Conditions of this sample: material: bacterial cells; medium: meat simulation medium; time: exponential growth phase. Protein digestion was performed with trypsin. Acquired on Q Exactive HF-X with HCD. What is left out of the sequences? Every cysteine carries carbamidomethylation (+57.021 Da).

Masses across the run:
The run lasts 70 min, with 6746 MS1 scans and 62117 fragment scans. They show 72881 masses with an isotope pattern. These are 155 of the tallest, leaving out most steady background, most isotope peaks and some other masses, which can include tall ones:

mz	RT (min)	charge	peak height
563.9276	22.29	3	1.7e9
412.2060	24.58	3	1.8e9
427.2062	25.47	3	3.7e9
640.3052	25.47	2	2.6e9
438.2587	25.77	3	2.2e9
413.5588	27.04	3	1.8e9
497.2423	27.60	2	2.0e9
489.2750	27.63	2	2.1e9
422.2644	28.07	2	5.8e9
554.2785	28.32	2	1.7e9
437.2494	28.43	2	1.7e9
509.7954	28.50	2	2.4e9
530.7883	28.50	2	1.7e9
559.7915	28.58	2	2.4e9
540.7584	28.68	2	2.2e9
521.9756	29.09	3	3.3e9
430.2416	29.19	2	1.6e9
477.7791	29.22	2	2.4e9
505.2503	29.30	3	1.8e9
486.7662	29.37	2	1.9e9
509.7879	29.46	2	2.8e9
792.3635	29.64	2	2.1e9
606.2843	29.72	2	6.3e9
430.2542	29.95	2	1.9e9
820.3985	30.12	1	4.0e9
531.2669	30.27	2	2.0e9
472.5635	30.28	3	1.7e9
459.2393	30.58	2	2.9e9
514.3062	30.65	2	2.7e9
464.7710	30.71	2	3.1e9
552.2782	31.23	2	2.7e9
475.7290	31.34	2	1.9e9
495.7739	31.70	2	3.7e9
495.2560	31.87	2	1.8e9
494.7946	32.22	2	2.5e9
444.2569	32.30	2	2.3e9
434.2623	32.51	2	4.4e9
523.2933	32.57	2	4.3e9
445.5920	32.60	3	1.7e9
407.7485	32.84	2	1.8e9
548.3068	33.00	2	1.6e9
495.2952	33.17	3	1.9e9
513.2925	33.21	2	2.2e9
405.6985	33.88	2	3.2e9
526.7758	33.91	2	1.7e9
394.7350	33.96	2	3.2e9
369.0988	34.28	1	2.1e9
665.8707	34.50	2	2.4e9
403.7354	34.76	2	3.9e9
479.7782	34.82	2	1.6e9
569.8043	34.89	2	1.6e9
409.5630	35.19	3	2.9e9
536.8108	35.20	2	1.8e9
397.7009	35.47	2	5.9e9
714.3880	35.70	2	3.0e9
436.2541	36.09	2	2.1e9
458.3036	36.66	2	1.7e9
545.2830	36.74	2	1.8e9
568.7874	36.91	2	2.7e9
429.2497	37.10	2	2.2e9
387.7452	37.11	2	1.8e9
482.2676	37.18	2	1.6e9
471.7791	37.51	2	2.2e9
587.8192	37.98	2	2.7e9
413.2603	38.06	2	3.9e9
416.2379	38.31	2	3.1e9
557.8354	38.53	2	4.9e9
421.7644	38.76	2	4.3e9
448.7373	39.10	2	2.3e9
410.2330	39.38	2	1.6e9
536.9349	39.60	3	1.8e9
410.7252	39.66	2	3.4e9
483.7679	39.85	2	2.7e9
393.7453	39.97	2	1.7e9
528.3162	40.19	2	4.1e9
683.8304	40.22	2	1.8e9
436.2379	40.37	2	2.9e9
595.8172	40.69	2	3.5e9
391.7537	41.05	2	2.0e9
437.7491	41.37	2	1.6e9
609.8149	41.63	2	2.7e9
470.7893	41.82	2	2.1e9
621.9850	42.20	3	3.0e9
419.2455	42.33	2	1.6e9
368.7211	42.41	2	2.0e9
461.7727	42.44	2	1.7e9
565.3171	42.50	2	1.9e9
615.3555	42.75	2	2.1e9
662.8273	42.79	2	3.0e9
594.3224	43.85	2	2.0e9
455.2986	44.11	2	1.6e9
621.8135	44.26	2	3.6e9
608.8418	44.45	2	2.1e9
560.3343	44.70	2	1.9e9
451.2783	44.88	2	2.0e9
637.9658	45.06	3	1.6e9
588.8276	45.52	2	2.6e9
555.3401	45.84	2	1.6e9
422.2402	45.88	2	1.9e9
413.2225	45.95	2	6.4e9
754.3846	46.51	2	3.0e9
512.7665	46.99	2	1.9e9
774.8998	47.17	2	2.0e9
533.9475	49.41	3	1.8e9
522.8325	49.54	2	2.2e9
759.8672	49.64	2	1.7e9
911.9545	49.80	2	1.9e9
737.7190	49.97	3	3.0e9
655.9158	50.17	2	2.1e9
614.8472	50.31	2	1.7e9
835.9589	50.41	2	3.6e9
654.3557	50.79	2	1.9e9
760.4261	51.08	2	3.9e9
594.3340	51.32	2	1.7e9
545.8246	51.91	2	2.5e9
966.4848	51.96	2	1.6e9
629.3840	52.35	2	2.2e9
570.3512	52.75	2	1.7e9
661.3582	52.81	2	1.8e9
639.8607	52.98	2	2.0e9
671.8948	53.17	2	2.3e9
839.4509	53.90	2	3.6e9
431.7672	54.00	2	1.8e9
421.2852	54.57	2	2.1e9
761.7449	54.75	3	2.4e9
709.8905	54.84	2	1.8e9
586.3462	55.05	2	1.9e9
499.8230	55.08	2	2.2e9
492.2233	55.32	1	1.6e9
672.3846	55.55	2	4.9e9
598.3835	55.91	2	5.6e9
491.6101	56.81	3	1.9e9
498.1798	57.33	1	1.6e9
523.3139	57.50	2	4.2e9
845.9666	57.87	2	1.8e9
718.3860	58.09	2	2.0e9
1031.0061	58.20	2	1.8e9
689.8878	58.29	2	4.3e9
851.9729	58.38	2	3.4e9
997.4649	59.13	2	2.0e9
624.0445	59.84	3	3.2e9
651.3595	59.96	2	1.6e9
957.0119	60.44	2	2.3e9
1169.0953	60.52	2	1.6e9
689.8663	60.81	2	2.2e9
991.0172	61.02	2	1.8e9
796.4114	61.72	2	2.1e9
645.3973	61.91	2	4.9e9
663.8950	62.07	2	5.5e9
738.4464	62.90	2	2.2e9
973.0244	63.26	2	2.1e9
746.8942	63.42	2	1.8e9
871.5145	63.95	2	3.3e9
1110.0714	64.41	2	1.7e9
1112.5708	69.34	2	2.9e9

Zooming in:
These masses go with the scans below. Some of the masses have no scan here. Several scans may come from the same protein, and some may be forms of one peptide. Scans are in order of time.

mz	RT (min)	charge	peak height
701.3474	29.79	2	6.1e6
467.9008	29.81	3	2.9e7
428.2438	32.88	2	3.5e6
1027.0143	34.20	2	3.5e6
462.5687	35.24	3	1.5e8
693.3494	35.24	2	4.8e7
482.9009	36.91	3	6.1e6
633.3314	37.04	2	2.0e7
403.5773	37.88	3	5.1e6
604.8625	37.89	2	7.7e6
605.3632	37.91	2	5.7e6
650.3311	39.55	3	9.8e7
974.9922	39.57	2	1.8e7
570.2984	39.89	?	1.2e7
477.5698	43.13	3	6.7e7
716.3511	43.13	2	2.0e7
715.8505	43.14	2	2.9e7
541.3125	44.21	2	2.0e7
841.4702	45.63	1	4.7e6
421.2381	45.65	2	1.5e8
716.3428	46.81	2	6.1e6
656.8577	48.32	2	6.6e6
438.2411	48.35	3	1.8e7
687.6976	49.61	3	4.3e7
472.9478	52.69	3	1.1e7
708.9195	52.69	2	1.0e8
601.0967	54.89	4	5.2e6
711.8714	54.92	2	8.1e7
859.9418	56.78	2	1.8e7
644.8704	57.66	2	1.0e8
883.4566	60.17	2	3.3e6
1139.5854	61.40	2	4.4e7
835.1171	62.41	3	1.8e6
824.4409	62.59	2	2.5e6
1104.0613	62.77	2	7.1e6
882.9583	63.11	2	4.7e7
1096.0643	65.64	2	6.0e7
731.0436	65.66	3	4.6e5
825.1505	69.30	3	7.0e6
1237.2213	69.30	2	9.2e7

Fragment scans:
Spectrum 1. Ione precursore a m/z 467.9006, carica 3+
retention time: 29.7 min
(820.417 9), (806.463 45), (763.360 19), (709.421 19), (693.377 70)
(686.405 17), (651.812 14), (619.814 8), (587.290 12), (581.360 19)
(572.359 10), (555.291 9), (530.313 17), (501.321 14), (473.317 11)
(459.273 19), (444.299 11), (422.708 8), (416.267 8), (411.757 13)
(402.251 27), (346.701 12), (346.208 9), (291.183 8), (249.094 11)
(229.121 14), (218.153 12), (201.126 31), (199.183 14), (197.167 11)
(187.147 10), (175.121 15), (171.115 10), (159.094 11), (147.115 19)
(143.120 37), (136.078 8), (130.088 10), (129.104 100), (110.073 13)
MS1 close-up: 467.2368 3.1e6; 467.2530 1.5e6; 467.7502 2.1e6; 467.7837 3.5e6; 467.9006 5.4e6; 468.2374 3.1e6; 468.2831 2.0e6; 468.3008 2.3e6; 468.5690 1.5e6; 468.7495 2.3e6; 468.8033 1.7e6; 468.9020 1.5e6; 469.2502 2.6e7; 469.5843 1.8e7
Fragment matches:
* 129.104 = y1-H2O
* 201.126 = a2
* 147.115 = y1
* 651.812 = y12++
* 229.121 = b2
* 110.073 = imm. H
* 218.153 = y2
* 587.290 = y11++
* 130.088 = y1-NH3
* 555.291 = y11-CH4SO++
* 422.708 = y8++
* 619.814 = y12-CH4SO++
Putative peptide: VEDLTHEGM[Oxidation]GVAK, fairly high
Source protein: 23S rRNA (Uracil(1939)-C(5))-methyltransferase RlmD (rlmD, A0AAW8R6R8)
Apparently also in the isolation window: M[Oxidation]TNAVGLGR, 2+, precursor 467.75. Ions: y1 175.121, b2 249.094, y4 402.251, y5 501.321, y6 572.359, y7 686.405

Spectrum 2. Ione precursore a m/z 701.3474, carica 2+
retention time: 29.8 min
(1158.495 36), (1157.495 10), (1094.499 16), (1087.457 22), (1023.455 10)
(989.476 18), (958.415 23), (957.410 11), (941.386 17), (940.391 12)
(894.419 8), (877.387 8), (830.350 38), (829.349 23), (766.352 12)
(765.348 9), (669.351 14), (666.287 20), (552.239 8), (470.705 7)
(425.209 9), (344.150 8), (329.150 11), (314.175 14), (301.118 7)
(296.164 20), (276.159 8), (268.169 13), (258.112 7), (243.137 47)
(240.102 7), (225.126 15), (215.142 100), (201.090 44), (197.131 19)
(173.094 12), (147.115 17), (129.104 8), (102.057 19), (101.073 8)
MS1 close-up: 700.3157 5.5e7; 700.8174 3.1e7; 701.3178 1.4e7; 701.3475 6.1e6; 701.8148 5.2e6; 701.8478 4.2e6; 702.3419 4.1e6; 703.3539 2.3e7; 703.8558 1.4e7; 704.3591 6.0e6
Fragment matches:
* 147.115 = y1
* 344.150 = b3
Putative peptide: VEDLTHEGM[Oxidation]GVAK, low
Source protein: 23S rRNA (Uracil(1939)-C(5))-methyltransferase RlmD (rlmD, A0AAW8R6R8), if the peptide is right

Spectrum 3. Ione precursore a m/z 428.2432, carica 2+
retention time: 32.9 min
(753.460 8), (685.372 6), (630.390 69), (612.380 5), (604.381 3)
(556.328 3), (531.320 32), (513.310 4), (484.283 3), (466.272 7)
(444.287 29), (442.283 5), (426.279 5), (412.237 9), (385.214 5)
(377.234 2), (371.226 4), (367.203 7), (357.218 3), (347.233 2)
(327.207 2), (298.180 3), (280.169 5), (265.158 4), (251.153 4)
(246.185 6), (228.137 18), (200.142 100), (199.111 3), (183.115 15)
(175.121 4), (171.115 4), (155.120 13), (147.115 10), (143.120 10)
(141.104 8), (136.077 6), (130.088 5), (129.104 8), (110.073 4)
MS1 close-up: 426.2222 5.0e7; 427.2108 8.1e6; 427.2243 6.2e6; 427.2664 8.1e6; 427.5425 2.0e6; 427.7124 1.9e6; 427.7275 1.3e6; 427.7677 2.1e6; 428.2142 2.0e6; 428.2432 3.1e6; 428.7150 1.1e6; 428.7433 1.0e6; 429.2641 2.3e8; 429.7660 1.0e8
Fragment matches:
* 147.115 = y1
* 129.104 = y1-H2O
* 246.185 = y2
* 130.088 = y1-NH3
* 371.226 = y6++
* 110.073 = imm. H
* 347.233 = y3
Putative peptide: NEKHTVK, fairly high
Source protein: a variant or close relative of 23S rRNA (Uracil(1939)-C(5))-methyltransferase RlmD (rlmD, A0AAW8R6R8)

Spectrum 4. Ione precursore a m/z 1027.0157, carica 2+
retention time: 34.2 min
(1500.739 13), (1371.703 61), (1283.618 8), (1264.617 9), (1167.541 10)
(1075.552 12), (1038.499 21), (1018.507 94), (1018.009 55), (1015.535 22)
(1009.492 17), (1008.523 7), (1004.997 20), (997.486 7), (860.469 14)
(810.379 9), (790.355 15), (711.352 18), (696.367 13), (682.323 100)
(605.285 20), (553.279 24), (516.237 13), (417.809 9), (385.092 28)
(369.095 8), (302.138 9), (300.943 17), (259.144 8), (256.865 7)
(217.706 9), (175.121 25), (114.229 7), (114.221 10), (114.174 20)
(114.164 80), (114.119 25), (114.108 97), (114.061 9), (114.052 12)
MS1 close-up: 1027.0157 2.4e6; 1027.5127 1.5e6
Fragment matches:
* 682.323 = y5
* 1018.507 = precursor-NH3++
* 1371.703 = b12
* 1018.009 = precursor-H2O++
* 175.121 = y1
* 553.279 = y4
* 1015.535 = b9
* 1038.499 = y8
* 1500.739 = b13
* 1167.541 = y9
* 259.144 = y2-NH3
Putative peptide: LTSSQNRVELQDENYTR, fairly high
Source protein: 23S rRNA (Uracil(1939)-C(5))-methyltransferase RlmD (rlmD, A0AAW8R6R8)

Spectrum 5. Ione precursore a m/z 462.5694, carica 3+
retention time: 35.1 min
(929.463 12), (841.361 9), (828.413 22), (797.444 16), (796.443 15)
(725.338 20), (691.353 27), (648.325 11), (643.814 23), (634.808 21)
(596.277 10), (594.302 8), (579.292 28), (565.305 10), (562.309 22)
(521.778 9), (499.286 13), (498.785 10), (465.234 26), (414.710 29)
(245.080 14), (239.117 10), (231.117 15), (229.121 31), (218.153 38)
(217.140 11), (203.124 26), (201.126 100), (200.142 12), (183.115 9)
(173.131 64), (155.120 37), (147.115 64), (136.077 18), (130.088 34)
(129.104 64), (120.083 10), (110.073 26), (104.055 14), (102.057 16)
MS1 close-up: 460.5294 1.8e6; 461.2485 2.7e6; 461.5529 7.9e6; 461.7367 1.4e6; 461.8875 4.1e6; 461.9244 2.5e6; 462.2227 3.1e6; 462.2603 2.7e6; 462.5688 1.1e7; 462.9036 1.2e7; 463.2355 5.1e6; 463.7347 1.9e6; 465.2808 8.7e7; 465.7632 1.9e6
Against scan 1, this peptide measures about 15.99 Da lighter. The peaks in common include that scan's b2, y1 and y2. Moved by the same mass, divided by the ion's charge: that scan's y8++ to 414.710, y11++ to 579.292, y12++ to 643.814.
Fragment matches:
* 201.126 = a2
* 129.104 = y1-H2O
* 147.115 = y1
* 218.153 = y2
* 130.088 = y1-NH3
* 229.121 = b2
* 414.710 = y8++
* 579.292 = y11++
* 691.353 = y7
* 465.234 = y9++
* 110.073 = imm. H
* 643.814 = y12++
* 562.309 = y6
* 828.413 = y8
* 634.808 = y12-H2O++
* 102.057 = imm. E
* 104.055 = imm. M
* 245.080 = internal-ED
* 200.142 = y2-H2O
* 929.463 = y9
* 239.117 = internal-TH
* 521.778 = y10++
Putative peptide: VEDLTHEGMGVAK, high
Source protein: 23S rRNA (Uracil(1939)-C(5))-methyltransferase RlmD (rlmD, A0AAW8R6R8)

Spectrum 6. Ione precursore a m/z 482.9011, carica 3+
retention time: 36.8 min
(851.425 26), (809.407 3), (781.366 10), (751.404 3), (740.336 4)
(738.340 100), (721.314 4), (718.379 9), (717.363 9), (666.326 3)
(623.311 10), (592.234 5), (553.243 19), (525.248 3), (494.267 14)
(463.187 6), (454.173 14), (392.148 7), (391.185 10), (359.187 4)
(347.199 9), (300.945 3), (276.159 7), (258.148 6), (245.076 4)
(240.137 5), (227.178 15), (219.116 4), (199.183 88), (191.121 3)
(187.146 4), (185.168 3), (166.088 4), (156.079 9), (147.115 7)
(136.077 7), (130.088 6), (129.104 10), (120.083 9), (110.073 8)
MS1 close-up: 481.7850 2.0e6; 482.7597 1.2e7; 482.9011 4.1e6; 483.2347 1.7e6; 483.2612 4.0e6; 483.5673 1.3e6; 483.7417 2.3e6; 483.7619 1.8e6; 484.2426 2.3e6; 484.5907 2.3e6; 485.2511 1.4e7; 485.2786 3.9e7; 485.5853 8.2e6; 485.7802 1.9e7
Fragment matches:
* 553.243 = b5
* 454.173 = b4
* 623.311 = y10++
* 391.185 = y6++
* 781.366 = y6
* 129.104 = y1-H2O
* 120.083 = imm. F
* 717.363 = y6-CH4SO
* 110.073 = imm. H
* 147.115 = y1
* 130.088 = y1-NH3
* 359.187 = y6-CH4SO++
* 525.248 = a5
* 666.326 = b6
Putative peptide: NSHDVIPM[Oxidation]ENFK, fairly high
Source protein: 23S rRNA (Uracil(1939)-C(5))-methyltransferase RlmD (rlmD, A0AAW8R6R8)

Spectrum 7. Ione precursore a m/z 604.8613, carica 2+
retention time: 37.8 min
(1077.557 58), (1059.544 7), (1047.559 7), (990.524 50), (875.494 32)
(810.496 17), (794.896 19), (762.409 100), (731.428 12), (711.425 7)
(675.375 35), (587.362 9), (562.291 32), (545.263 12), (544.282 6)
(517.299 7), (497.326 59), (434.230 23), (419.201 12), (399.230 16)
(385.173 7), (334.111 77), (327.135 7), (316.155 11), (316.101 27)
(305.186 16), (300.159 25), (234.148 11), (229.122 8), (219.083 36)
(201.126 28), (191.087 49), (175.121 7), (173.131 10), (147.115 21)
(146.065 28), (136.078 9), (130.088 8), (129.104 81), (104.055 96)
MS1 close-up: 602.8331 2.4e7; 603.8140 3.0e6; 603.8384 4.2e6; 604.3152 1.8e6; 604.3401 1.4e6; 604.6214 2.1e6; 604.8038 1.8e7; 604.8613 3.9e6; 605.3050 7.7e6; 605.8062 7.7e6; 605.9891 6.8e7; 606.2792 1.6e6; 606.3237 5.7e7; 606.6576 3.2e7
Fragment matches:
* 129.104 = y1-H2O
* 497.326 = y4
* 300.159 = b3
* 147.115 = y1
* 810.496 = y7
* 399.230 = b4
* 130.088 = y1-NH3
* 711.425 = y6
Putative peptide: ADLVVVDPPRK, fairly high
Source protein: 23S rRNA (Uracil(1939)-C(5))-methyltransferase RlmD (rlmD, A0AAW8R6R8)
Apparently also in the isolation window: MSDLSIQEASK, 2+, precursor 604.80. Ions: b2 219.083, y2 234.148, y3 305.186, b3 334.111, y4 434.230, y5 562.291, y6 675.375, y7 762.409, y8 875.494, y9 990.524, y10 1077.557

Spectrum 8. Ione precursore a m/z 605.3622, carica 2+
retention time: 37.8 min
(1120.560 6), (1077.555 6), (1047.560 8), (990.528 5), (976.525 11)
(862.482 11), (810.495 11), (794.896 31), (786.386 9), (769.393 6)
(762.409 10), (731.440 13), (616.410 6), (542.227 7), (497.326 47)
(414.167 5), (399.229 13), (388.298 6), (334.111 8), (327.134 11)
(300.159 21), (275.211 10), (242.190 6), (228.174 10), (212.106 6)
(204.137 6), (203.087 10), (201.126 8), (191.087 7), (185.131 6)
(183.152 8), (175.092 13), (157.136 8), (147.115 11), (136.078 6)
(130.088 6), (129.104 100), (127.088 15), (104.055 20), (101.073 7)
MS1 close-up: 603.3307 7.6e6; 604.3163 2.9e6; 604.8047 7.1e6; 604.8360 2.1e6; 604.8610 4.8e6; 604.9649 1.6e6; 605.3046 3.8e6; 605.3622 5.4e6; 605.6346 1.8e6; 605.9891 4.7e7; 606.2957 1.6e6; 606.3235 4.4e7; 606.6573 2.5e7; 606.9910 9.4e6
Fragment matches:
* 129.104 = y1-H2O
* 497.326 = y4
* 300.159 = b3
* 399.229 = b4
* 147.115 = y1
* 810.495 = y7
* 130.088 = y1-NH3
Putative peptide: ADLVVVDPPRK at M+1, medium
Source protein: 23S rRNA (Uracil(1939)-C(5))-methyltransferase RlmD (rlmD, A0AAW8R6R8), if the peptide is right

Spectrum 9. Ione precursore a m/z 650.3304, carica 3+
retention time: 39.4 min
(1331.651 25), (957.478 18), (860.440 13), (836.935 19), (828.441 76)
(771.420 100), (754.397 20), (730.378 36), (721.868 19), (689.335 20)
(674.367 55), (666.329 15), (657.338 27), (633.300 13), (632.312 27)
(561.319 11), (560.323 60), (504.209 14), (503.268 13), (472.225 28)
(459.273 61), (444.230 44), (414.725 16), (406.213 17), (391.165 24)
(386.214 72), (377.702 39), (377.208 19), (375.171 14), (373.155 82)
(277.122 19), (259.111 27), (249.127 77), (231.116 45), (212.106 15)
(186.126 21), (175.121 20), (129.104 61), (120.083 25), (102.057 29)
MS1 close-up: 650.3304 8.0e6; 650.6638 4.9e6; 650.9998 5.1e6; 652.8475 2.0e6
Fragment matches:
* 771.420 = y7
* 373.155 = b3-H2O
* 249.127 = a2
* 828.441 = y8
* 386.214 = y7++
* 459.273 = y4
* 560.323 = y5
* 674.367 = y6
* 377.702 = y7-NH3++
* 730.378 = y13++
* 102.057 = a1
* 472.225 = b4-H2O
* 259.111 = b2-H2O
* 657.338 = y6-NH3
* 1331.651 = y12
* 120.083 = imm. F
* 391.165 = b3
* 754.397 = y7-NH3
* 175.121 = y1
* 721.868 = y13-NH3++
* 377.208 = y7-H2O++
* 277.122 = b2
* 836.935 = y15++
* 957.478 = y9
* 406.213 = y8-NH3++
* 414.725 = y8++
* 212.106 = internal-PN
* 666.329 = y12++
* 375.171 = internal-PYN
* 503.268 = internal-KPYN
* 860.440 = b7-H2O
Putative peptide: EFNVKPYNEGPNTGNLR, high
Source protein: 23S rRNA (Uracil(1939)-C(5))-methyltransferase RlmD (rlmD, A0AAW8R6R8)

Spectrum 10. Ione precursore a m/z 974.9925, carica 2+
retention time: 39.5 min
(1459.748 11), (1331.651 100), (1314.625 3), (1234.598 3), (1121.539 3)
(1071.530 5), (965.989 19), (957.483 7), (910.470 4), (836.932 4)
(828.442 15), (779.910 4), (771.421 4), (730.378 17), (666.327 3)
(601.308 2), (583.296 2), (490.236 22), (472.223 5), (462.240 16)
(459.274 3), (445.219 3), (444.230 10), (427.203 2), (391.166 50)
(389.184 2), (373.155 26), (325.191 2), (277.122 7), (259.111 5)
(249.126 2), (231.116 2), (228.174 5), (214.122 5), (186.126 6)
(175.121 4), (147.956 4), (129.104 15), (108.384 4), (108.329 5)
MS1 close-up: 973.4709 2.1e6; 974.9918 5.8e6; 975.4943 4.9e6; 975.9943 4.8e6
Same neutral mass as scan 9, at another charge and at about the same time. The peaks in common include that scan's y4, y7, y8, y9, y12, y12++, y13++ and y15++.
Fragment matches:
* 1331.651 = y12
* 391.166 = b3
* 373.155 = b3-H2O
* 490.236 = b4
* 965.989 = precursor-H2O++
* 730.378 = y13++
* 462.240 = a4
* 828.442 = y8
* 1459.748 = y13
* 277.122 = b2
* 957.483 = y9
* 186.126 = internal-NV-CO
* 472.223 = b4-H2O
* 228.174 = internal-VK
* 1071.530 = y10
* 259.111 = b2-H2O
* 214.122 = internal-NV
* 836.932 = y15++
* 175.121 = y1
* 910.470 = y16++
* 779.910 = y14++
* 771.421 = y7
* 666.327 = y12++
* 1234.598 = y11
* 1314.625 = y12-NH3
* 459.274 = y4
* 1121.539 = b9
* 249.126 = a2
* 601.308 = b5-NH3
Putative peptide: EFNVKPYNEGPNTGNLR, high
Source protein: 23S rRNA (Uracil(1939)-C(5))-methyltransferase RlmD (rlmD, A0AAW8R6R8)

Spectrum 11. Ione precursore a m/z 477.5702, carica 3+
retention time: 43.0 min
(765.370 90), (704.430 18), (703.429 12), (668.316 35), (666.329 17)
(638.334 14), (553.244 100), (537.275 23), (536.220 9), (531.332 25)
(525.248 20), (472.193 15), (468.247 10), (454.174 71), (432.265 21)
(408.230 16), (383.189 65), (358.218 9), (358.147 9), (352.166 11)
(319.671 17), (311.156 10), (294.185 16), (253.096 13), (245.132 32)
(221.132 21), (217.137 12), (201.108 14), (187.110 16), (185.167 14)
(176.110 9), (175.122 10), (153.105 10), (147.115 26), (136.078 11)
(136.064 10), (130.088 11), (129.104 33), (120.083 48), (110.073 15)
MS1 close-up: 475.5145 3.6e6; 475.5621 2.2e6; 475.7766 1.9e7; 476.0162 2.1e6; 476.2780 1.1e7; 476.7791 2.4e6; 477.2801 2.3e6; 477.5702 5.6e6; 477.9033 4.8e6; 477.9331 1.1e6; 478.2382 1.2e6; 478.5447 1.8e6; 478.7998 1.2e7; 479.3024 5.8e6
Against scan 6, this peptide measures about 15.99 Da lighter. Shared peaks include that scan's b4, b5, b6 and y1. Moved by the same mass, divided by the ion's charge: scan 6's y6 to 765.370, y6++ to 383.189.
Fragment matches:
* 553.244 = b5
* 765.370 = y6
* 454.174 = b4
* 383.189 = y6++
* 120.083 = imm. F
* 668.316 = y5
* 129.104 = y1-H2O
* 147.115 = y1
* 537.275 = y4
* 525.248 = a5
* 666.329 = b6
* 294.185 = y2
* 408.230 = y3
* 472.193 = internal-PMEN
* 110.073 = imm. H
* 638.334 = a6
* 253.096 = internal-HD
* 352.166 = internal-HDV
* 130.088 = y1-NH3
* 536.220 = b5-NH3
* 358.147 = internal-PME
Putative peptide: NSHDVIPMENFK, high
Source protein: 23S rRNA (Uracil(1939)-C(5))-methyltransferase RlmD (rlmD, A0AAW8R6R8)

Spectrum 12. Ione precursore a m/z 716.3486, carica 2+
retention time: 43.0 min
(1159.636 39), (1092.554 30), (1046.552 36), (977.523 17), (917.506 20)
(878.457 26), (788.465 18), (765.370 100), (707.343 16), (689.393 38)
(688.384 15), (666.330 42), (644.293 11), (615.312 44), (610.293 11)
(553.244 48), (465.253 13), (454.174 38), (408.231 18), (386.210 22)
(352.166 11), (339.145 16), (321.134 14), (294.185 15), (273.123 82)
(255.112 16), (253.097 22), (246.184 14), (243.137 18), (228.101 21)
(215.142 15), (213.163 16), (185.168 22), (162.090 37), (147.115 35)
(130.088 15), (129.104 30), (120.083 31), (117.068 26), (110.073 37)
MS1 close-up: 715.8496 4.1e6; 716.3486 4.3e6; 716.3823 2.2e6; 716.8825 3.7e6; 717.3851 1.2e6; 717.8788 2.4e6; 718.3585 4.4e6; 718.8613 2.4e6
Fragment matches:
* 765.370 = y6
* 553.244 = b5
* 615.312 = y10++
* 666.330 = b6
* 454.174 = b4
* 110.073 = imm. H
* 147.115 = y1
* 120.083 = imm. F
* 129.104 = y1-H2O
* 1092.554 = y9
* 878.457 = y7
* 253.097 = internal-HD
* 185.168 = internal-VI-CO
* 408.231 = y3
* 977.523 = y8
* 213.163 = internal-VI
* 707.343 = precursor-NH3++
* 339.145 = b3
* 130.088 = y1-NH3
* 294.185 = y2
* 321.134 = b3-H2O
* 465.253 = internal-HDVI
* 352.166 = internal-HDV
Putative peptide: NSHDVIPMENFK at M+1, high
Source protein: 23S rRNA (Uracil(1939)-C(5))-methyltransferase RlmD (rlmD, A0AAW8R6R8)

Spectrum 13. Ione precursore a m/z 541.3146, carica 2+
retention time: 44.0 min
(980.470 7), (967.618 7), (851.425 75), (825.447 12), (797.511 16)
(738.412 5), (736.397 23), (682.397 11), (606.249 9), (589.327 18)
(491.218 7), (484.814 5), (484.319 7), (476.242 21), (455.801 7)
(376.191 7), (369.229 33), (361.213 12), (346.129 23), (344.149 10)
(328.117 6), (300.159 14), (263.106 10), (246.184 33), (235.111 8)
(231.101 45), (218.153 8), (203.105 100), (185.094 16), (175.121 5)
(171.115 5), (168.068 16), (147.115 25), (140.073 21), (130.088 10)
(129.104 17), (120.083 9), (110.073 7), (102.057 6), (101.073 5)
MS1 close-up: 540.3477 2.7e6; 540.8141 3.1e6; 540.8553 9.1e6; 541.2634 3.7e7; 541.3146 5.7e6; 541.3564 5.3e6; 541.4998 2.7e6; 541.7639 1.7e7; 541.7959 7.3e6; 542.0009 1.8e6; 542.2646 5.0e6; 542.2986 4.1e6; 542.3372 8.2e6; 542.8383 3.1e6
Fragment matches:
* 369.229 = y3
* 300.159 = b3
* 682.397 = y6
* 175.121 = y1
Putative peptide: ADLVVVDPPR at M+1, low
Source protein: 23S rRNA (Uracil(1939)-C(5))-methyltransferase RlmD (rlmD, A0AAW8R6R8), if the peptide is right

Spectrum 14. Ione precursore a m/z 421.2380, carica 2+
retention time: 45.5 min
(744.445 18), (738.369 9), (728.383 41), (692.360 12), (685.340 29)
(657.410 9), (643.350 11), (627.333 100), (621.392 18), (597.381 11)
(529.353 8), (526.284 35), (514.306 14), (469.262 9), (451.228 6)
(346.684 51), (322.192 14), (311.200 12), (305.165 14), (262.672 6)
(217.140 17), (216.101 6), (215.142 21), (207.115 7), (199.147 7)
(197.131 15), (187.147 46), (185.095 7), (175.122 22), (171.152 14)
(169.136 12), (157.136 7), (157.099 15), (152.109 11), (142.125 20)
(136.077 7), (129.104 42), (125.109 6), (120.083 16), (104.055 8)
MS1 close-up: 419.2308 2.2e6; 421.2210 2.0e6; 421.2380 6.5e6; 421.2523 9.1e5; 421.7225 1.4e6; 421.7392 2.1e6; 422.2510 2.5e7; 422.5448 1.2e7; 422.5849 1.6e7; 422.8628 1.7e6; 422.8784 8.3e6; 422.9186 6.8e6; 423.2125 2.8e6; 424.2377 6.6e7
Fragment matches:
* 627.333 = y5
* 187.147 = a2
* 728.383 = y6
* 526.284 = y4
* 175.122 = y1
* 215.142 = b2
* 120.083 = imm. F
* 197.131 = b2-H2O
* 322.192 = y2
* 305.165 = y2-NH3
* 469.262 = y3
Putative peptide: LTTGFFR, high
Source protein: 23S rRNA (Uracil(1939)-C(5))-methyltransferase RlmD (rlmD, A0AAW8R6R8)

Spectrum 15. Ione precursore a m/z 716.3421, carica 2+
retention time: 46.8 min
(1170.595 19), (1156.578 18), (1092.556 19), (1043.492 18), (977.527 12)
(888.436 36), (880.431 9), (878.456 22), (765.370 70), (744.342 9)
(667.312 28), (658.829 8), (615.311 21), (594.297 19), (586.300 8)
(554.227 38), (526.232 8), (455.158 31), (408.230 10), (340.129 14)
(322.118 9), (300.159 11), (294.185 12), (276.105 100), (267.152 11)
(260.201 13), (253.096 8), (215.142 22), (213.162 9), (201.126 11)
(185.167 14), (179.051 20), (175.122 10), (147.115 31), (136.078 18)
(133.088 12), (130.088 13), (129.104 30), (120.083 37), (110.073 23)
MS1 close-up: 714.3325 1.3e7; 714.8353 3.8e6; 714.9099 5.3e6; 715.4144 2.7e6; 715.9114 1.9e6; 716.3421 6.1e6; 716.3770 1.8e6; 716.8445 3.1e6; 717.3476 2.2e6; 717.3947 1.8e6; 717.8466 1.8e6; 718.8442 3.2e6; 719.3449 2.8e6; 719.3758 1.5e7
Relative to scan 11, this peptide measures about 0.98 Da heavier. Recurring here: scan 11's y1, y2, y3 and y6. Moved by the same mass: that scan's b4 to 455.158, b5 to 554.227, b6 to 667.312.
Fragment matches:
* 765.370 = y6
* 554.227 = b5
* 120.083 = imm. F
* 147.115 = y1
* 455.158 = b4
* 129.104 = y1-H2O
* 667.312 = b6
* 110.073 = imm. H
* 878.456 = y7
* 615.311 = y10++
* 1092.556 = y9
* 185.167 = internal-VI-CO
* 340.129 = b3
* 130.088 = y1-NH3
* 294.185 = y2
* 977.527 = y8
* 408.230 = y3
* 213.162 = internal-VI
* 322.118 = b3-H2O
* 658.829 = y11++
* 253.096 = internal-HD
* 526.232 = a5
Putative peptide: N[Deamidated]SHDVIPMENFK, high
Source protein: 23S rRNA (Uracil(1939)-C(5))-methyltransferase RlmD (rlmD, A0AAW8R6R8)

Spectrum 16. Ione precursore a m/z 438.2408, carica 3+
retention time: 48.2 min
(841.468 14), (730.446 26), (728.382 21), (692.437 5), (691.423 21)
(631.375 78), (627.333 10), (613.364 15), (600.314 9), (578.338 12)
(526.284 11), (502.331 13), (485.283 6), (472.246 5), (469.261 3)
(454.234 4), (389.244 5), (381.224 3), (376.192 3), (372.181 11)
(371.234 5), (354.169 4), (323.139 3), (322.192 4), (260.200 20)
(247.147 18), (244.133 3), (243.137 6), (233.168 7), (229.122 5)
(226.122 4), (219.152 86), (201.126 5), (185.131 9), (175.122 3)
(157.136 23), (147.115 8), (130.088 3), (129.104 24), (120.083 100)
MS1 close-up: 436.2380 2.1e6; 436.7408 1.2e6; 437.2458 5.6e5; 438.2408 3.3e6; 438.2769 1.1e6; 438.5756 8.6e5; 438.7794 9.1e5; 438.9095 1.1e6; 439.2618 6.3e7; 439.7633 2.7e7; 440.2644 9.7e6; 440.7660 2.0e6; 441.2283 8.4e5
Against scan 14, this peptide measures about 471.24 Da heavier. The peaks in common include that scan's y1, y2, y3, y4, y5 and y6.
Fragment matches:
* 120.083 = imm. F
* 728.382 = y6
* 841.468 = y7
* 526.284 = y4
* 627.333 = y5
* 600.314 = y10++
* 485.283 = y8++
* 472.246 = b4
* 201.126 = a2
* 229.122 = b2
* 454.234 = b4-H2O
* 322.192 = y2
* 175.122 = y1
* 469.261 = y3
Putative peptide: IDDKLTTGFFR, high
Source protein: 23S rRNA (Uracil(1939)-C(5))-methyltransferase RlmD (rlmD, A0AAW8R6R8)

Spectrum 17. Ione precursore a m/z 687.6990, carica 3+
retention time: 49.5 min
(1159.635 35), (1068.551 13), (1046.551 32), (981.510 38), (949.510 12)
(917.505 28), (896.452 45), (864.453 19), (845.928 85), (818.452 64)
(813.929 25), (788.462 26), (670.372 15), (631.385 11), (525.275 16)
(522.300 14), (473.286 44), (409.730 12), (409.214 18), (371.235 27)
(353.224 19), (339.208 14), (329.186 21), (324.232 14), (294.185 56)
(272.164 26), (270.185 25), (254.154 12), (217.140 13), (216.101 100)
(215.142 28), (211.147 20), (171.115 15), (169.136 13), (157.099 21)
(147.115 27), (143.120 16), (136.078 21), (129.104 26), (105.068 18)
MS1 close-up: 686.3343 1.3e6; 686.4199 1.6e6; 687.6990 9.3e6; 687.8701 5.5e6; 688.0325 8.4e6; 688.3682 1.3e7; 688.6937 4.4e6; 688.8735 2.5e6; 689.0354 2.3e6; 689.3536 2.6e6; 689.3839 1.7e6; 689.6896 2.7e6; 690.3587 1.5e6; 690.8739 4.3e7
Fragment matches:
* 845.928 = y14++
* 818.452 = y7
* 294.185 = y2
* 896.452 = y15++
* 981.510 = y8
* 215.142 = internal-IT
* 147.115 = y1
* 371.235 = b4
* 129.104 = a2
* 272.164 = internal-GIT
* 813.929 = y14-CH4SO++
* 270.185 = b3
* 136.078 = imm. Y
* 157.099 = b2
* 211.147 = internal-PL
* 864.453 = y15-CH4SO++
* 353.224 = b4-H2O
* 409.214 = y3
* 525.275 = internal-PAQLD
* 143.120 = internal-GI-CO
* 171.115 = internal-GI
* 522.300 = y4
* 339.208 = internal-PLQ
* 1068.551 = y9
* 409.730 = y7++
* 254.154 = internal-GIT-H2O
Putative peptide: VGITPLQHM[Oxidation]SYPAQLDFK, high
Source protein: 23S rRNA (Uracil(1939)-C(5))-methyltransferase RlmD (rlmD, A0AAW8R6R8)

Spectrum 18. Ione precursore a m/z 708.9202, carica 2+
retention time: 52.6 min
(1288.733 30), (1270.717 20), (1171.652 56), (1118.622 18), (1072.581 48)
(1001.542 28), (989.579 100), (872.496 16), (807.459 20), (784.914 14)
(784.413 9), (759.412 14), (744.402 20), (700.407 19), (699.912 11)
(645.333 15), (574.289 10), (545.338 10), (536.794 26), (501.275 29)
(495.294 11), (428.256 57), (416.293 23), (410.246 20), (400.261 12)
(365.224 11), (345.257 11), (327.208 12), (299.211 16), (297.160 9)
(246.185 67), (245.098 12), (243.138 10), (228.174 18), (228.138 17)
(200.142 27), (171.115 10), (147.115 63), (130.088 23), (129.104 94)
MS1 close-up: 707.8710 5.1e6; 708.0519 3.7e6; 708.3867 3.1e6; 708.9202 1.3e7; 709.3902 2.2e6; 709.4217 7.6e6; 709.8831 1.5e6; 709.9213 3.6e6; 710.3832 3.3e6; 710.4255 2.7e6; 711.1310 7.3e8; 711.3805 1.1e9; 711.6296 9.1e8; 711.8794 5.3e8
Fragment matches:
* 989.579 = y9
* 129.104 = y1-H2O
* 246.185 = y2
* 147.115 = y1
* 428.256 = b4
* 1171.652 = b11
* 1072.581 = b10
* 1288.733 = y12
* 501.275 = b9++
* 1001.542 = b9
* 536.794 = b10++
* 130.088 = y1-NH3
* 416.293 = y4
* 1270.717 = b12
* 410.246 = b4-H2O
* 700.407 = precursor-NH3++
* 228.174 = y2-H2O
* 1118.622 = y10
* 872.496 = b8
* 299.211 = b3
* 645.333 = internal-PSFIEA
* 759.412 = b7
* 400.261 = a4
* 699.912 = precursor-H2O++
* 345.257 = y3
* 495.294 = y9++
* 171.115 = internal-GL
* 243.138 = internal-LE
* 545.338 = y5
Putative peptide: KGLEPSFIEAVVK, high
Source protein: 23S rRNA (Uracil(1939)-C(5))-methyltransferase RlmD (rlmD, A0AAW8R6R8)

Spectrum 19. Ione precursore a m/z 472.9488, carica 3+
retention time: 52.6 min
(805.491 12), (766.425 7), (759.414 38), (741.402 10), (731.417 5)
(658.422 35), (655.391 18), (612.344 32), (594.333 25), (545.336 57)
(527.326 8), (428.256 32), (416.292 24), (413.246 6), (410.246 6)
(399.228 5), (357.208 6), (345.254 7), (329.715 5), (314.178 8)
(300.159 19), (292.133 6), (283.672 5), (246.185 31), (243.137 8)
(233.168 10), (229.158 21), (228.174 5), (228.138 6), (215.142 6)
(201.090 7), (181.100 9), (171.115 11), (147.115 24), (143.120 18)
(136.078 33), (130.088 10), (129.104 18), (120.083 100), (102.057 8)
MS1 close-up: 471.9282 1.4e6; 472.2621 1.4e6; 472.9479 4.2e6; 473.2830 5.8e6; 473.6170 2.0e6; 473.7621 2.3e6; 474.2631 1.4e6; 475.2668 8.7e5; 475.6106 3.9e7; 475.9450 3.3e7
Same neutral mass as scan 18, at another charge and at about the same time. The peaks in common include that scan's b4, b7, y1, y2, y3, y4 and y5.
Fragment matches:
* 120.083 = imm. F
* 545.336 = y5
* 759.414 = b7
* 658.422 = y6
* 612.344 = b6
* 428.256 = b4
* 246.185 = y2
* 594.333 = b6-H2O
* 416.292 = y4
* 147.115 = y1
* 229.158 = y2-NH3
* 300.159 = internal-GLE
* 129.104 = y1-H2O
* 143.120 = internal-GL-CO
* 805.491 = y7
* 171.115 = internal-GL
* 741.402 = b7-H2O
* 130.088 = y1-NH3
* 102.057 = imm. E
* 527.326 = y5-H2O
* 243.137 = internal-LE
* 345.254 = y3
* 201.090 = internal-EA
* 215.142 = internal-LE-CO
* 413.246 = internal-IEAV
* 410.246 = b4-H2O
* 329.715 = y6++
* 228.174 = y2-H2O
* 399.228 = internal-EAVV
* 731.417 = a7
Putative peptide: KGLEPSFIEAVVK, high
Source protein: 23S rRNA (Uracil(1939)-C(5))-methyltransferase RlmD (rlmD, A0AAW8R6R8)

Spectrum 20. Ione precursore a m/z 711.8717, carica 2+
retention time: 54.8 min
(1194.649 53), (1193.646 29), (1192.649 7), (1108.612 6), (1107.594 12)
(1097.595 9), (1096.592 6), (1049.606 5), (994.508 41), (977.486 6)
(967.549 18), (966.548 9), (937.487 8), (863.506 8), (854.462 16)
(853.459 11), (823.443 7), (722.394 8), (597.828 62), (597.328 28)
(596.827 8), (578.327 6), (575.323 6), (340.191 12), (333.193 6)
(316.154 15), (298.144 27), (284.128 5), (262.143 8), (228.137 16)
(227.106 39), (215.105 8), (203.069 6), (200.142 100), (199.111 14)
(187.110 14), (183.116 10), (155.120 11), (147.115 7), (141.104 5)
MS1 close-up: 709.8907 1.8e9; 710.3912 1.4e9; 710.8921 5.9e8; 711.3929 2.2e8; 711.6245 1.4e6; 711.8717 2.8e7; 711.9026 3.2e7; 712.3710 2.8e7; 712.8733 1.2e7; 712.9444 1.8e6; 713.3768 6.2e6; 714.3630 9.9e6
Fragment matches:
* 994.508 = y9
* 298.144 = b3-H2O
* 316.154 = b3
* 1107.594 = y10
* 722.394 = y6
* 937.487 = y8
* 823.443 = y7
* 977.486 = y9-NH3
* 203.069 = b2
* 333.193 = y3
* 575.323 = y5
Putative peptide: DSLLGNTFEISAR, high
Source protein: a variant or close relative of 23S rRNA (Uracil(1939)-C(5))-methyltransferase RlmD (rlmD, A0AAW8R6R8)

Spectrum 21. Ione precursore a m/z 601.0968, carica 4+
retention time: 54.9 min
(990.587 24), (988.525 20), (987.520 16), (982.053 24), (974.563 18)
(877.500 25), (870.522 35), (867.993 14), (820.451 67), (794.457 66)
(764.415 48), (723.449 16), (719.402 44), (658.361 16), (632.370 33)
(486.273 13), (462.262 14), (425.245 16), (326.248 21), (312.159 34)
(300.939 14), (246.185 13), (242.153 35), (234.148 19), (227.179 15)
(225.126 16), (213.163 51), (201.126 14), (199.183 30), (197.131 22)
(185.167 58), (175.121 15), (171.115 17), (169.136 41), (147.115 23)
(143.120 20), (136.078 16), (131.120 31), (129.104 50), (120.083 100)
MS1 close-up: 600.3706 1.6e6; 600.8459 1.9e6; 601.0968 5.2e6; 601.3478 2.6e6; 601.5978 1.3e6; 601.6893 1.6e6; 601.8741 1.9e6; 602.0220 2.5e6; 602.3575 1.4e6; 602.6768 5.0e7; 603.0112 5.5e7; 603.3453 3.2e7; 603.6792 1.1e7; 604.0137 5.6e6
Fragment matches:
* 120.083 = imm. F
* 794.457 = y14++
* 129.104 = y1-H2O
* 242.153 = b2
* 312.159 = internal-PVD
* 982.053 = y17++
* 147.115 = y1
* 326.248 = internal-LLV
* 425.245 = internal-PVDL
* 225.126 = b2-NH3
* 867.993 = y15++
* 246.185 = y2
Putative peptide: IQPVDLFPQTHHVESVTLLVK at M+1, fairly high
Source protein: 23S rRNA (Uracil(1939)-C(5))-methyltransferase RlmD (rlmD, A0AAW8R6R8)

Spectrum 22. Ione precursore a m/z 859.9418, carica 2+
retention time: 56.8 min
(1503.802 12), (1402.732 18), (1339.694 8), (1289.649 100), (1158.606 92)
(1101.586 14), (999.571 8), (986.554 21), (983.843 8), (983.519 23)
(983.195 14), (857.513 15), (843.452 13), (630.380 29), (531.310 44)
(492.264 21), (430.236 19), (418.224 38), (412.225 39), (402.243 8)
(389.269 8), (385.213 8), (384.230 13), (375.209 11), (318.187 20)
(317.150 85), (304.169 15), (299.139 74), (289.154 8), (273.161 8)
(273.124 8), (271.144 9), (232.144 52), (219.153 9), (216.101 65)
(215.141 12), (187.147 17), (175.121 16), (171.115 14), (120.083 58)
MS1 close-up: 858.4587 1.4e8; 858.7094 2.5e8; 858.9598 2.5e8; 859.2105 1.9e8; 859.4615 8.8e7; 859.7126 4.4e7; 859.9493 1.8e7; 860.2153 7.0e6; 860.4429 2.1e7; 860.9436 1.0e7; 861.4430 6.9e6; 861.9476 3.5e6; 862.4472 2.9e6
Fragment matches:
* 1289.649 = y11
* 1158.606 = y10
* 317.150 = b3
* 299.139 = b3-H2O
* 216.101 = b2
* 232.144 = y2
* 531.310 = y4
* 412.225 = b4-H2O
* 418.224 = y3
* 630.380 = y5
* 986.554 = y8
* 430.236 = b4
* 1402.732 = y12
* 187.147 = internal-TI-CO
* 175.121 = y1
* 857.513 = y7
* 1101.586 = y9
* 215.141 = internal-TI
* 289.154 = a3
* 402.243 = a4
Putative peptide: TNTIMGDENIVLWGR, high
Source protein: a variant or close relative of 23S rRNA (Uracil(1939)-C(5))-methyltransferase RlmD (rlmD, A0AAW8R6R8)

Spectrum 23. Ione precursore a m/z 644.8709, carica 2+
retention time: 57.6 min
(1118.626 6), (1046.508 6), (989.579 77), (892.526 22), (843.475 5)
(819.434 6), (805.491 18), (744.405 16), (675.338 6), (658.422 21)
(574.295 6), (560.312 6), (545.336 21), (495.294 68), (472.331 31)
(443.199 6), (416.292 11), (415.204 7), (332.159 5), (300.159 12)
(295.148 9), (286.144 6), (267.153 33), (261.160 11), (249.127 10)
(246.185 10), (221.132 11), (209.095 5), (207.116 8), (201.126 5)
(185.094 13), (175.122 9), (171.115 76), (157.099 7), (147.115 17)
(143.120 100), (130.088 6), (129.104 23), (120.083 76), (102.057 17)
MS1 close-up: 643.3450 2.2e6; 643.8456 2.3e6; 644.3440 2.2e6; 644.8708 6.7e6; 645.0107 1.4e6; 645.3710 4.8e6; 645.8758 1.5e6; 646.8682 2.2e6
Against scan 19, this peptide measures about 128.10 Da lighter. Recurring here: scan 19's y1, y2, y4, y5, y6 and y7. Moved by the same mass: that scan's b4 to 300.159 (b3 here).
Fragment matches:
* 143.120 = a2
* 989.579 = y9
* 120.083 = imm. F
* 171.115 = b2
* 495.294 = y9++
* 129.104 = y1-H2O
* 892.526 = y8
* 658.422 = y6
* 545.336 = y5
* 805.491 = y7
* 102.057 = imm. E
* 147.115 = y1
* 744.405 = b7
* 185.094 = internal-PS
* 300.159 = b3
* 416.292 = y4
* 246.185 = y2
* 157.099 = internal-PS-CO
* 130.088 = y1-NH3
* 1118.626 = y10
* 574.295 = internal-PSFIE
Putative peptide: GLEPSFIEAVVK, high
Source protein: 23S rRNA (Uracil(1939)-C(5))-methyltransferase RlmD (rlmD, A0AAW8R6R8)

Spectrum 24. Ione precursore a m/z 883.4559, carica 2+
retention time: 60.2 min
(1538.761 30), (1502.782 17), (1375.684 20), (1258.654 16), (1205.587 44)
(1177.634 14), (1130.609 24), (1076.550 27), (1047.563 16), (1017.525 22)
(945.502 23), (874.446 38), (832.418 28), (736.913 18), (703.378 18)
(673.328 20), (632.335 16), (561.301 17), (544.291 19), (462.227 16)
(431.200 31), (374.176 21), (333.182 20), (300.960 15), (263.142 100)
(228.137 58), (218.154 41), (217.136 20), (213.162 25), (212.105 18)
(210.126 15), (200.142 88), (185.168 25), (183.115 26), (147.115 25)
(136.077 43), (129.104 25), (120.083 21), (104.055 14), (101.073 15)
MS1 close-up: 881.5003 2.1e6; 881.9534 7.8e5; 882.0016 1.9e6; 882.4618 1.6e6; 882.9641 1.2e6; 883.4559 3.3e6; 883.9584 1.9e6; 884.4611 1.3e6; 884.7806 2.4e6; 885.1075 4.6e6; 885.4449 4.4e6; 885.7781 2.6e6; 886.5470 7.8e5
Fragment matches:
* 263.142 = internal-VY
* 200.142 = a2
* 228.137 = b2
* 136.077 = imm. Y
* 218.154 = y2
* 874.446 = precursor-H2O++
* 431.200 = b4-NH3
* 1538.761 = y14
* 832.418 = y8
* 1076.550 = y10
* 129.104 = y1-H2O
* 147.115 = y1
* 945.502 = y9
* 374.176 = b3-NH3
* 1375.684 = y13
* 333.182 = y3
* 673.328 = b6-NH3
* 544.291 = b5-NH3
* 703.378 = y7
* 632.335 = y6
* 462.227 = y4
* 101.073 = a1
* 210.126 = b2-H2O
* 104.055 = imm. M
Putative peptide: QVYGIEMIEAAVEN[Deamidated]AK, high
Source protein: 23S rRNA (Uracil(1939)-C(5))-methyltransferase RlmD (rlmD, A0AAW8R6R8)

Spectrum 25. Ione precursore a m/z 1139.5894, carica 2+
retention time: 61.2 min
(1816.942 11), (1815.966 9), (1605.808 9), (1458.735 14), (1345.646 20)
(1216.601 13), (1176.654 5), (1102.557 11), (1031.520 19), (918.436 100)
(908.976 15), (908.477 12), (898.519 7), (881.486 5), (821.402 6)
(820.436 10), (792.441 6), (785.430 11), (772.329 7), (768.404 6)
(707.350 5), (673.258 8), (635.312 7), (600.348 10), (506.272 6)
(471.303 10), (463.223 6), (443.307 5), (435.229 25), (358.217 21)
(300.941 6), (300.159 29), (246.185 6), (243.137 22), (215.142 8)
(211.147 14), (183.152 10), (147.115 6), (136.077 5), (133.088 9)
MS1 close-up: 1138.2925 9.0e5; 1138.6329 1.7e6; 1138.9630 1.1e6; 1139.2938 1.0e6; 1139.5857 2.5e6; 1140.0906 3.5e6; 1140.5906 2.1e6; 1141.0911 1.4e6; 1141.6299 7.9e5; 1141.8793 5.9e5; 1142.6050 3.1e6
Fragment matches:
* 918.436 = y8
* 300.159 = b3
* 435.229 = a4
* 243.137 = b2
* 358.217 = internal-PLF
* 1345.646 = y12
* 1031.520 = y9
* 908.976 = y16++ M+1
* 1458.735 = y13
* 211.147 = internal-PL
* 1216.601 = y11
* 908.477 = y16++
* 1102.557 = y10
* 471.303 = internal-PLFI
* 820.436 = b7
* 600.348 = internal-PLFIE
* 183.152 = internal-PL-CO
* 1605.808 = y14
* 215.142 = a2
* 673.258 = internal-PGEEME
* 635.312 = y5
* 792.441 = a7
* 147.115 = y1
* 246.185 = y2
* 506.272 = y4
* 463.223 = b4
* 136.077 = imm. Y
Putative peptide: IEGYPLFIENALPGEEMEVK, high
Source protein: 23S rRNA (Uracil(1939)-C(5))-methyltransferase RlmD (rlmD, A0AAW8R6R8)

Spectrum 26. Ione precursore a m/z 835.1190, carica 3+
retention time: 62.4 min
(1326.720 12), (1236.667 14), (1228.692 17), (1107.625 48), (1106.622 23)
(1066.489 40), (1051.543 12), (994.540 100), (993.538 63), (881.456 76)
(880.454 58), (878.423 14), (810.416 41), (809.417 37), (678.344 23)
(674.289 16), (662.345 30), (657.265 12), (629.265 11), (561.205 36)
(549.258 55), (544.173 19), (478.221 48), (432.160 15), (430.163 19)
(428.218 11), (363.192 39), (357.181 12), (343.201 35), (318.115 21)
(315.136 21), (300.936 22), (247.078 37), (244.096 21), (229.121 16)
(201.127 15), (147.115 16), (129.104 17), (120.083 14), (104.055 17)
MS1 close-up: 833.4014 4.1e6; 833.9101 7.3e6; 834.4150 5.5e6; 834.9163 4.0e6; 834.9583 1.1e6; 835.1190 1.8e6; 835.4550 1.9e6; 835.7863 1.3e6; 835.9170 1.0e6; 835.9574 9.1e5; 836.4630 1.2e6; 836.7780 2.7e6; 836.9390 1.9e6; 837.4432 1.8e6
Fragment matches:
* 1066.489 = y9
* 678.344 = y5
* 104.055 = imm. M
* 878.423 = y7
* 120.083 = imm. F
Putative peptide: IAKLPEVPVFETIGMAEPWGYR, low
Source protein: 23S rRNA (Uracil(1939)-C(5))-methyltransferase RlmD (rlmD, A0AAW8R6R8), if the peptide is right

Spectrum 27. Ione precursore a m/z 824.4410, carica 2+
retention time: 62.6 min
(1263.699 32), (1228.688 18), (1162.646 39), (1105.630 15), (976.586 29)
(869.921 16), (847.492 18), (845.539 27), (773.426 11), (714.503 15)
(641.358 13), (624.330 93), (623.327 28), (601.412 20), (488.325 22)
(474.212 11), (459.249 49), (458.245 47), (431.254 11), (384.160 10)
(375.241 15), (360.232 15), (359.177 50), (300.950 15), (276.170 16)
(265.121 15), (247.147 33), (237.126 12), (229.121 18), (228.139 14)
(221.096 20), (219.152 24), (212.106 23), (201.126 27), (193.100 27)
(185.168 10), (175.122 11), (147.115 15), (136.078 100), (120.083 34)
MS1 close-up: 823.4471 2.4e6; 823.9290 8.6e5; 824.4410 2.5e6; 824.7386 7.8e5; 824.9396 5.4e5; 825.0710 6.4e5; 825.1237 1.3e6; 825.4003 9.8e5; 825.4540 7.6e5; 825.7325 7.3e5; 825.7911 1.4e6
Fragment matches:
* 136.078 = imm. Y
* 1162.646 = y10
* 1263.699 = y11
* 976.586 = y8
* 845.539 = y7
* 193.100 = a2
* 201.126 = internal-VT
* 488.325 = y4
* 221.096 = b2
* 601.412 = y5
* 276.170 = y2
* 375.241 = y3
* 714.503 = y6
* 1105.630 = y9
* 265.121 = internal-YT
* 237.126 = internal-YT-CO
* 175.122 = y1
* 384.160 = b3
Putative peptide: GYYTGEMMIILVTR at M+1, fairly high
Source protein: 23S rRNA (Uracil(1939)-C(5))-methyltransferase RlmD (rlmD, A0AAW8R6R8)

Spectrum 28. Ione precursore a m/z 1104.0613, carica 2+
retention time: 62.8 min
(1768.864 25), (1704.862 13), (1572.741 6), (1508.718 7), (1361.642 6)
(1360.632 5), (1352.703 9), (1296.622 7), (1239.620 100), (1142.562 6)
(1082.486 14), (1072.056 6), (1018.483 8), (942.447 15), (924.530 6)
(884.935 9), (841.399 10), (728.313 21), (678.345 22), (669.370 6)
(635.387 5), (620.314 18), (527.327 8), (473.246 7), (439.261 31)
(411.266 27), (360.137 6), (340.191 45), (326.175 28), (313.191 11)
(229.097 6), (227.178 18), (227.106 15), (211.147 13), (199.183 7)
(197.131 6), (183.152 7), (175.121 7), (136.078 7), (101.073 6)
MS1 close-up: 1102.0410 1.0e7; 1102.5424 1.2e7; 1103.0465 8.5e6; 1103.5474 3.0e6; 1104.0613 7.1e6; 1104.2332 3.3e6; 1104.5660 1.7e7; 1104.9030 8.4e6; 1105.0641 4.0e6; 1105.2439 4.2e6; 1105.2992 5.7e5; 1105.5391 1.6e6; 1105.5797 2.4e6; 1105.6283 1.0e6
Fragment matches:
* 340.191 = b3
* 439.261 = b4
* 326.175 = internal-PEV
* 411.266 = a4
* 1768.864 = y15
* 678.345 = y5
* 1082.486 = y9
* 211.147 = b2
* 1704.862 = y15-CH4SO
* 884.935 = y15++
* 1018.483 = y9-CH4SO
* 175.121 = y1
* 136.078 = imm. Y
* 1296.622 = y11
* 183.152 = a2
* 473.246 = internal-PVFE
* 1572.741 = y13
* 1072.056 = precursor-CH4SO++
* 669.370 = internal-PEVPVF
* 635.387 = b6
Putative peptide: LPEVPVFETIGM[Oxidation]AEPWGYR, fairly high
Source protein: 23S rRNA (Uracil(1939)-C(5))-methyltransferase RlmD (rlmD, A0AAW8R6R8)

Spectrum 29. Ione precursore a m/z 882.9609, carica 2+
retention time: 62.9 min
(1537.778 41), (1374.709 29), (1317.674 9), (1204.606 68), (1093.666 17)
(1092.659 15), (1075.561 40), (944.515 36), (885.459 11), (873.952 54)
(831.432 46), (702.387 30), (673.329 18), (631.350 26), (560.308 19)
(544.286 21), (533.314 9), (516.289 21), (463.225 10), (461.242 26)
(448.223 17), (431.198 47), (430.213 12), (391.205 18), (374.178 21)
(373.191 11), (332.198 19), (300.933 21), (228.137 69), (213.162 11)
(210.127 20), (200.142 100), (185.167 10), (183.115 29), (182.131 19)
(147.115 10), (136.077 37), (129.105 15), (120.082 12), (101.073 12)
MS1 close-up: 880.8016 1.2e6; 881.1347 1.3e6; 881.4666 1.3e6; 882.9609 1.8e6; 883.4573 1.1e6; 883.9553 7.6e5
Compared with scan 24, the neutral mass is about 0.99 Da lighter. Recurring here: that scan's b2 and y1. Moved by the same mass: scan 24's y3 to 332.198, y4 to 461.242, y6 to 631.350, y7 to 702.387, y8 to 831.432.
Fragment matches:
* 200.142 = a2
* 228.137 = b2
* 1204.606 = y11
* 873.952 = precursor-H2O++
* 431.198 = b4-NH3
* 831.432 = y8
* 1537.778 = y14
* 1075.561 = y10
* 136.077 = imm. Y
* 944.515 = y9
* 702.387 = y7
* 1374.709 = y13
* 631.350 = y6
* 461.242 = y4
* 544.286 = b5-NH3
* 374.178 = b3-NH3
* 210.127 = b2-H2O
* 332.198 = y3
* 560.308 = y5
* 673.329 = b6-NH3
* 391.205 = b3
* 448.223 = b4
* 129.105 = y1-H2O
* 430.213 = b4-H2O
* 101.073 = a1
* 373.191 = b3-H2O
* 147.115 = y1
* 463.225 = internal-YGIE
Putative peptide: QVYGIEMIEAAVENAK, high
Source protein: 23S rRNA (Uracil(1939)-C(5))-methyltransferase RlmD (rlmD, A0AAW8R6R8)

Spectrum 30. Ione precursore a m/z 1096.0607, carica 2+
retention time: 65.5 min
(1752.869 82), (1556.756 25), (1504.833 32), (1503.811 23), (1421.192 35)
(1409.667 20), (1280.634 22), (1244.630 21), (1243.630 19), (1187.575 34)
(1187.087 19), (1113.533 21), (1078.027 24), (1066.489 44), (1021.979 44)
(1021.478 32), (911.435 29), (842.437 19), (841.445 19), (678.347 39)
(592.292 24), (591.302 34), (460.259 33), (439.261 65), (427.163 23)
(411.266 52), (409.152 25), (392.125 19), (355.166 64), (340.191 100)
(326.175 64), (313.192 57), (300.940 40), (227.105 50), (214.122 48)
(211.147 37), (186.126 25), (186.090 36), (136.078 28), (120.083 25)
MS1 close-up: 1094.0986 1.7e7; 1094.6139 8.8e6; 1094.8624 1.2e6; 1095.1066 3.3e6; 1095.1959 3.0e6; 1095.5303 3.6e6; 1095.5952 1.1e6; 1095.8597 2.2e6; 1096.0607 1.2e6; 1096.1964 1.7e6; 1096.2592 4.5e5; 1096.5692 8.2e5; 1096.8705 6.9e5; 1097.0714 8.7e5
Relative to scan 28, this peptide measures about 16.00 Da lighter. Shared peaks include scan 28's b2, b3, b4 and y5. Moved by the same mass: scan 28's y9 to 1066.489, y11 to 1280.634, y13 to 1556.756, y15 to 1752.869.
Fragment matches:
* 340.191 = b3
* 1752.869 = y15
* 439.261 = b4
* 326.175 = internal-PEV
* 411.266 = a4
* 1066.489 = y9
* 678.347 = y5
* 211.147 = b2
* 136.078 = imm. Y
* 1556.756 = y13
* 120.083 = imm. F
* 1280.634 = y11
* 1409.667 = y12
Putative peptide: LPEVPVFETIGMAEPWGYR, fairly high
Source protein: 23S rRNA (Uracil(1939)-C(5))-methyltransferase RlmD (rlmD, A0AAW8R6R8)
Apparently also in the isolation window: GQGSNPEQLFALGYSACFNSALEHIMGQQK, 3+, precursor 1094.86. Ions: b2 186.090, y4 460.259, y5 591.302, y7 841.445, b9 911.435

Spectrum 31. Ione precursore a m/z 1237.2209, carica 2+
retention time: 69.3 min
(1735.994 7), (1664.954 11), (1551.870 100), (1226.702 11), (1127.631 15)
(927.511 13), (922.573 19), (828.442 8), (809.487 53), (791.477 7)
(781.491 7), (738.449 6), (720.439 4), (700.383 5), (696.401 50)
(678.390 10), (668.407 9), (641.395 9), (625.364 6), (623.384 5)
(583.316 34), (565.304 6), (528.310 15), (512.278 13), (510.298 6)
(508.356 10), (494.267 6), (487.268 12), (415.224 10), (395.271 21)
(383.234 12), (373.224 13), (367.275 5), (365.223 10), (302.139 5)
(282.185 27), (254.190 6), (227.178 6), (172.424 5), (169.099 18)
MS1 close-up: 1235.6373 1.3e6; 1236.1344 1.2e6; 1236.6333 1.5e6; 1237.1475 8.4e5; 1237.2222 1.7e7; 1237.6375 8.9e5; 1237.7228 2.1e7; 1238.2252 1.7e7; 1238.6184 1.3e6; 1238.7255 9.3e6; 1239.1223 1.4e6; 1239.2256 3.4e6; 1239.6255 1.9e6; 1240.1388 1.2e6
Fragment matches:
* 1551.870 = y14
* 809.487 = b8
* 583.316 = internal-PAITEA
* 282.185 = internal-LPA
* 395.271 = b4
* 922.573 = b9
* 169.099 = internal-PA
* 1127.631 = y10
* 512.278 = internal-PAITE
* 927.511 = y8
* 373.224 = y3
* 383.234 = internal-PAIT
* 487.268 = y4
* 1664.954 = y15
* 1226.702 = y11
* 415.224 = internal-AITE
* 508.356 = b5
* 828.442 = y7
* 791.477 = b8-H2O
* 781.491 = a8
* 1735.994 = y16
* 625.364 = internal-PEVVSI
* 227.178 = b2
* 738.449 = b7
* 700.383 = y6
* 367.275 = a4
* 302.139 = internal-TEA
* 720.439 = b7-H2O
Putative peptide: ILPAITEALPEVVSIVQNVNPTR, high
Source protein: 23S rRNA (Uracil(1939)-C(5))-methyltransferase RlmD (rlmD, A0AAW8R6R8)

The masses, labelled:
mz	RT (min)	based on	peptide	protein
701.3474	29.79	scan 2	VEDLTHEGM[Oxidation]GVAK (uncertain)	rlmD, if the peptide is right
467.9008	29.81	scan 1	VEDLTHEGM[Oxidation]GVAK	rlmD
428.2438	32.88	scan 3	NEKHTVK	a variant or close relative of rlmD
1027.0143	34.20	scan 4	LTSSQNRVELQDENYTR	rlmD
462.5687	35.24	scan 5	VEDLTHEGMGVAK	rlmD
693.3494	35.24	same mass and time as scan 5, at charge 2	VEDLTHEGMGVAK	rlmD
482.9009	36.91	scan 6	NSHDVIPM[Oxidation]ENFK	rlmD
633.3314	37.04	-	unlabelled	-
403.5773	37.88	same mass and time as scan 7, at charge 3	ADLVVVDPPRK	rlmD
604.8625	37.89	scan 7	ADLVVVDPPRK	rlmD
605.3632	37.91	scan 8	ADLVVVDPPRK at M+1 (uncertain)	rlmD, if the peptide is right
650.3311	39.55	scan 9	EFNVKPYNEGPNTGNLR	rlmD
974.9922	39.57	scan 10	EFNVKPYNEGPNTGNLR	rlmD
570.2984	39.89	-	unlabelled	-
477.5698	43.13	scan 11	NSHDVIPMENFK	rlmD
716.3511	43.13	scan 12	NSHDVIPMENFK at M+1	rlmD
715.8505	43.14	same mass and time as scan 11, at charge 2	NSHDVIPMENFK	rlmD
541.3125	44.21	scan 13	ADLVVVDPPR at M+1 (only a guess)	rlmD, if the peptide is right
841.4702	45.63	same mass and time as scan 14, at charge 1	LTTGFFR	rlmD
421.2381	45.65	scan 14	LTTGFFR	rlmD
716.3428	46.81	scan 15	N[Deamidated]SHDVIPMENFK	rlmD
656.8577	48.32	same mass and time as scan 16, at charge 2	IDDKLTTGFFR	rlmD
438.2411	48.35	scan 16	IDDKLTTGFFR	rlmD
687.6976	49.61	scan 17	VGITPLQHM[Oxidation]SYPAQLDFK	rlmD
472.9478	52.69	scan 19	KGLEPSFIEAVVK	rlmD
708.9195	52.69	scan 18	KGLEPSFIEAVVK	rlmD
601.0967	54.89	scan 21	IQPVDLFPQTHHVESVTLLVK at M+1	rlmD
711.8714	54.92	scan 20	DSLLGNTFEISAR	a variant or close relative of rlmD
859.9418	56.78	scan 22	TNTIMGDENIVLWGR	a variant or close relative of rlmD
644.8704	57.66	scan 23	GLEPSFIEAVVK	rlmD
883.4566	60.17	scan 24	QVYGIEMIEAAVEN[Deamidated]AK	rlmD
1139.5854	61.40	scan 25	IEGYPLFIENALPGEEMEVK	rlmD
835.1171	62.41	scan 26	IAKLPEVPVFETIGMAEPWGYR (uncertain)	rlmD, if the peptide is right
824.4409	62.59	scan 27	GYYTGEMMIILVTR at M+1	rlmD
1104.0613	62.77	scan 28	LPEVPVFETIGM[Oxidation]AEPWGYR	rlmD
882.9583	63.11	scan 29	QVYGIEMIEAAVENAK	rlmD
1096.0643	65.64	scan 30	LPEVPVFETIGMAEPWGYR	rlmD
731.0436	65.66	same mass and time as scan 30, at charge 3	LPEVPVFETIGMAEPWGYR	rlmD
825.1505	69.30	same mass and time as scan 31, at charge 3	ILPAITEALPEVVSIVQNVNPTR	rlmD
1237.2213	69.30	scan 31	ILPAITEALPEVVSIVQNVNPTR	rlmD

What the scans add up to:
- Scans 1, 3, 4, 5, 6, 7, 9, 10, 11, 12, 14, 15, 16, 17, 18, 19, 20, 21, 22, 23, 24, 25, 27, 28, 29, 30 and 31: 19 peptides of 23S rRNA (Uracil(1939)-C(5))-methyltransferase RlmD (rlmD, A0AAW8R6R8) or of its close relatives. Scans 2, 8, 13 and 26 may belong here too.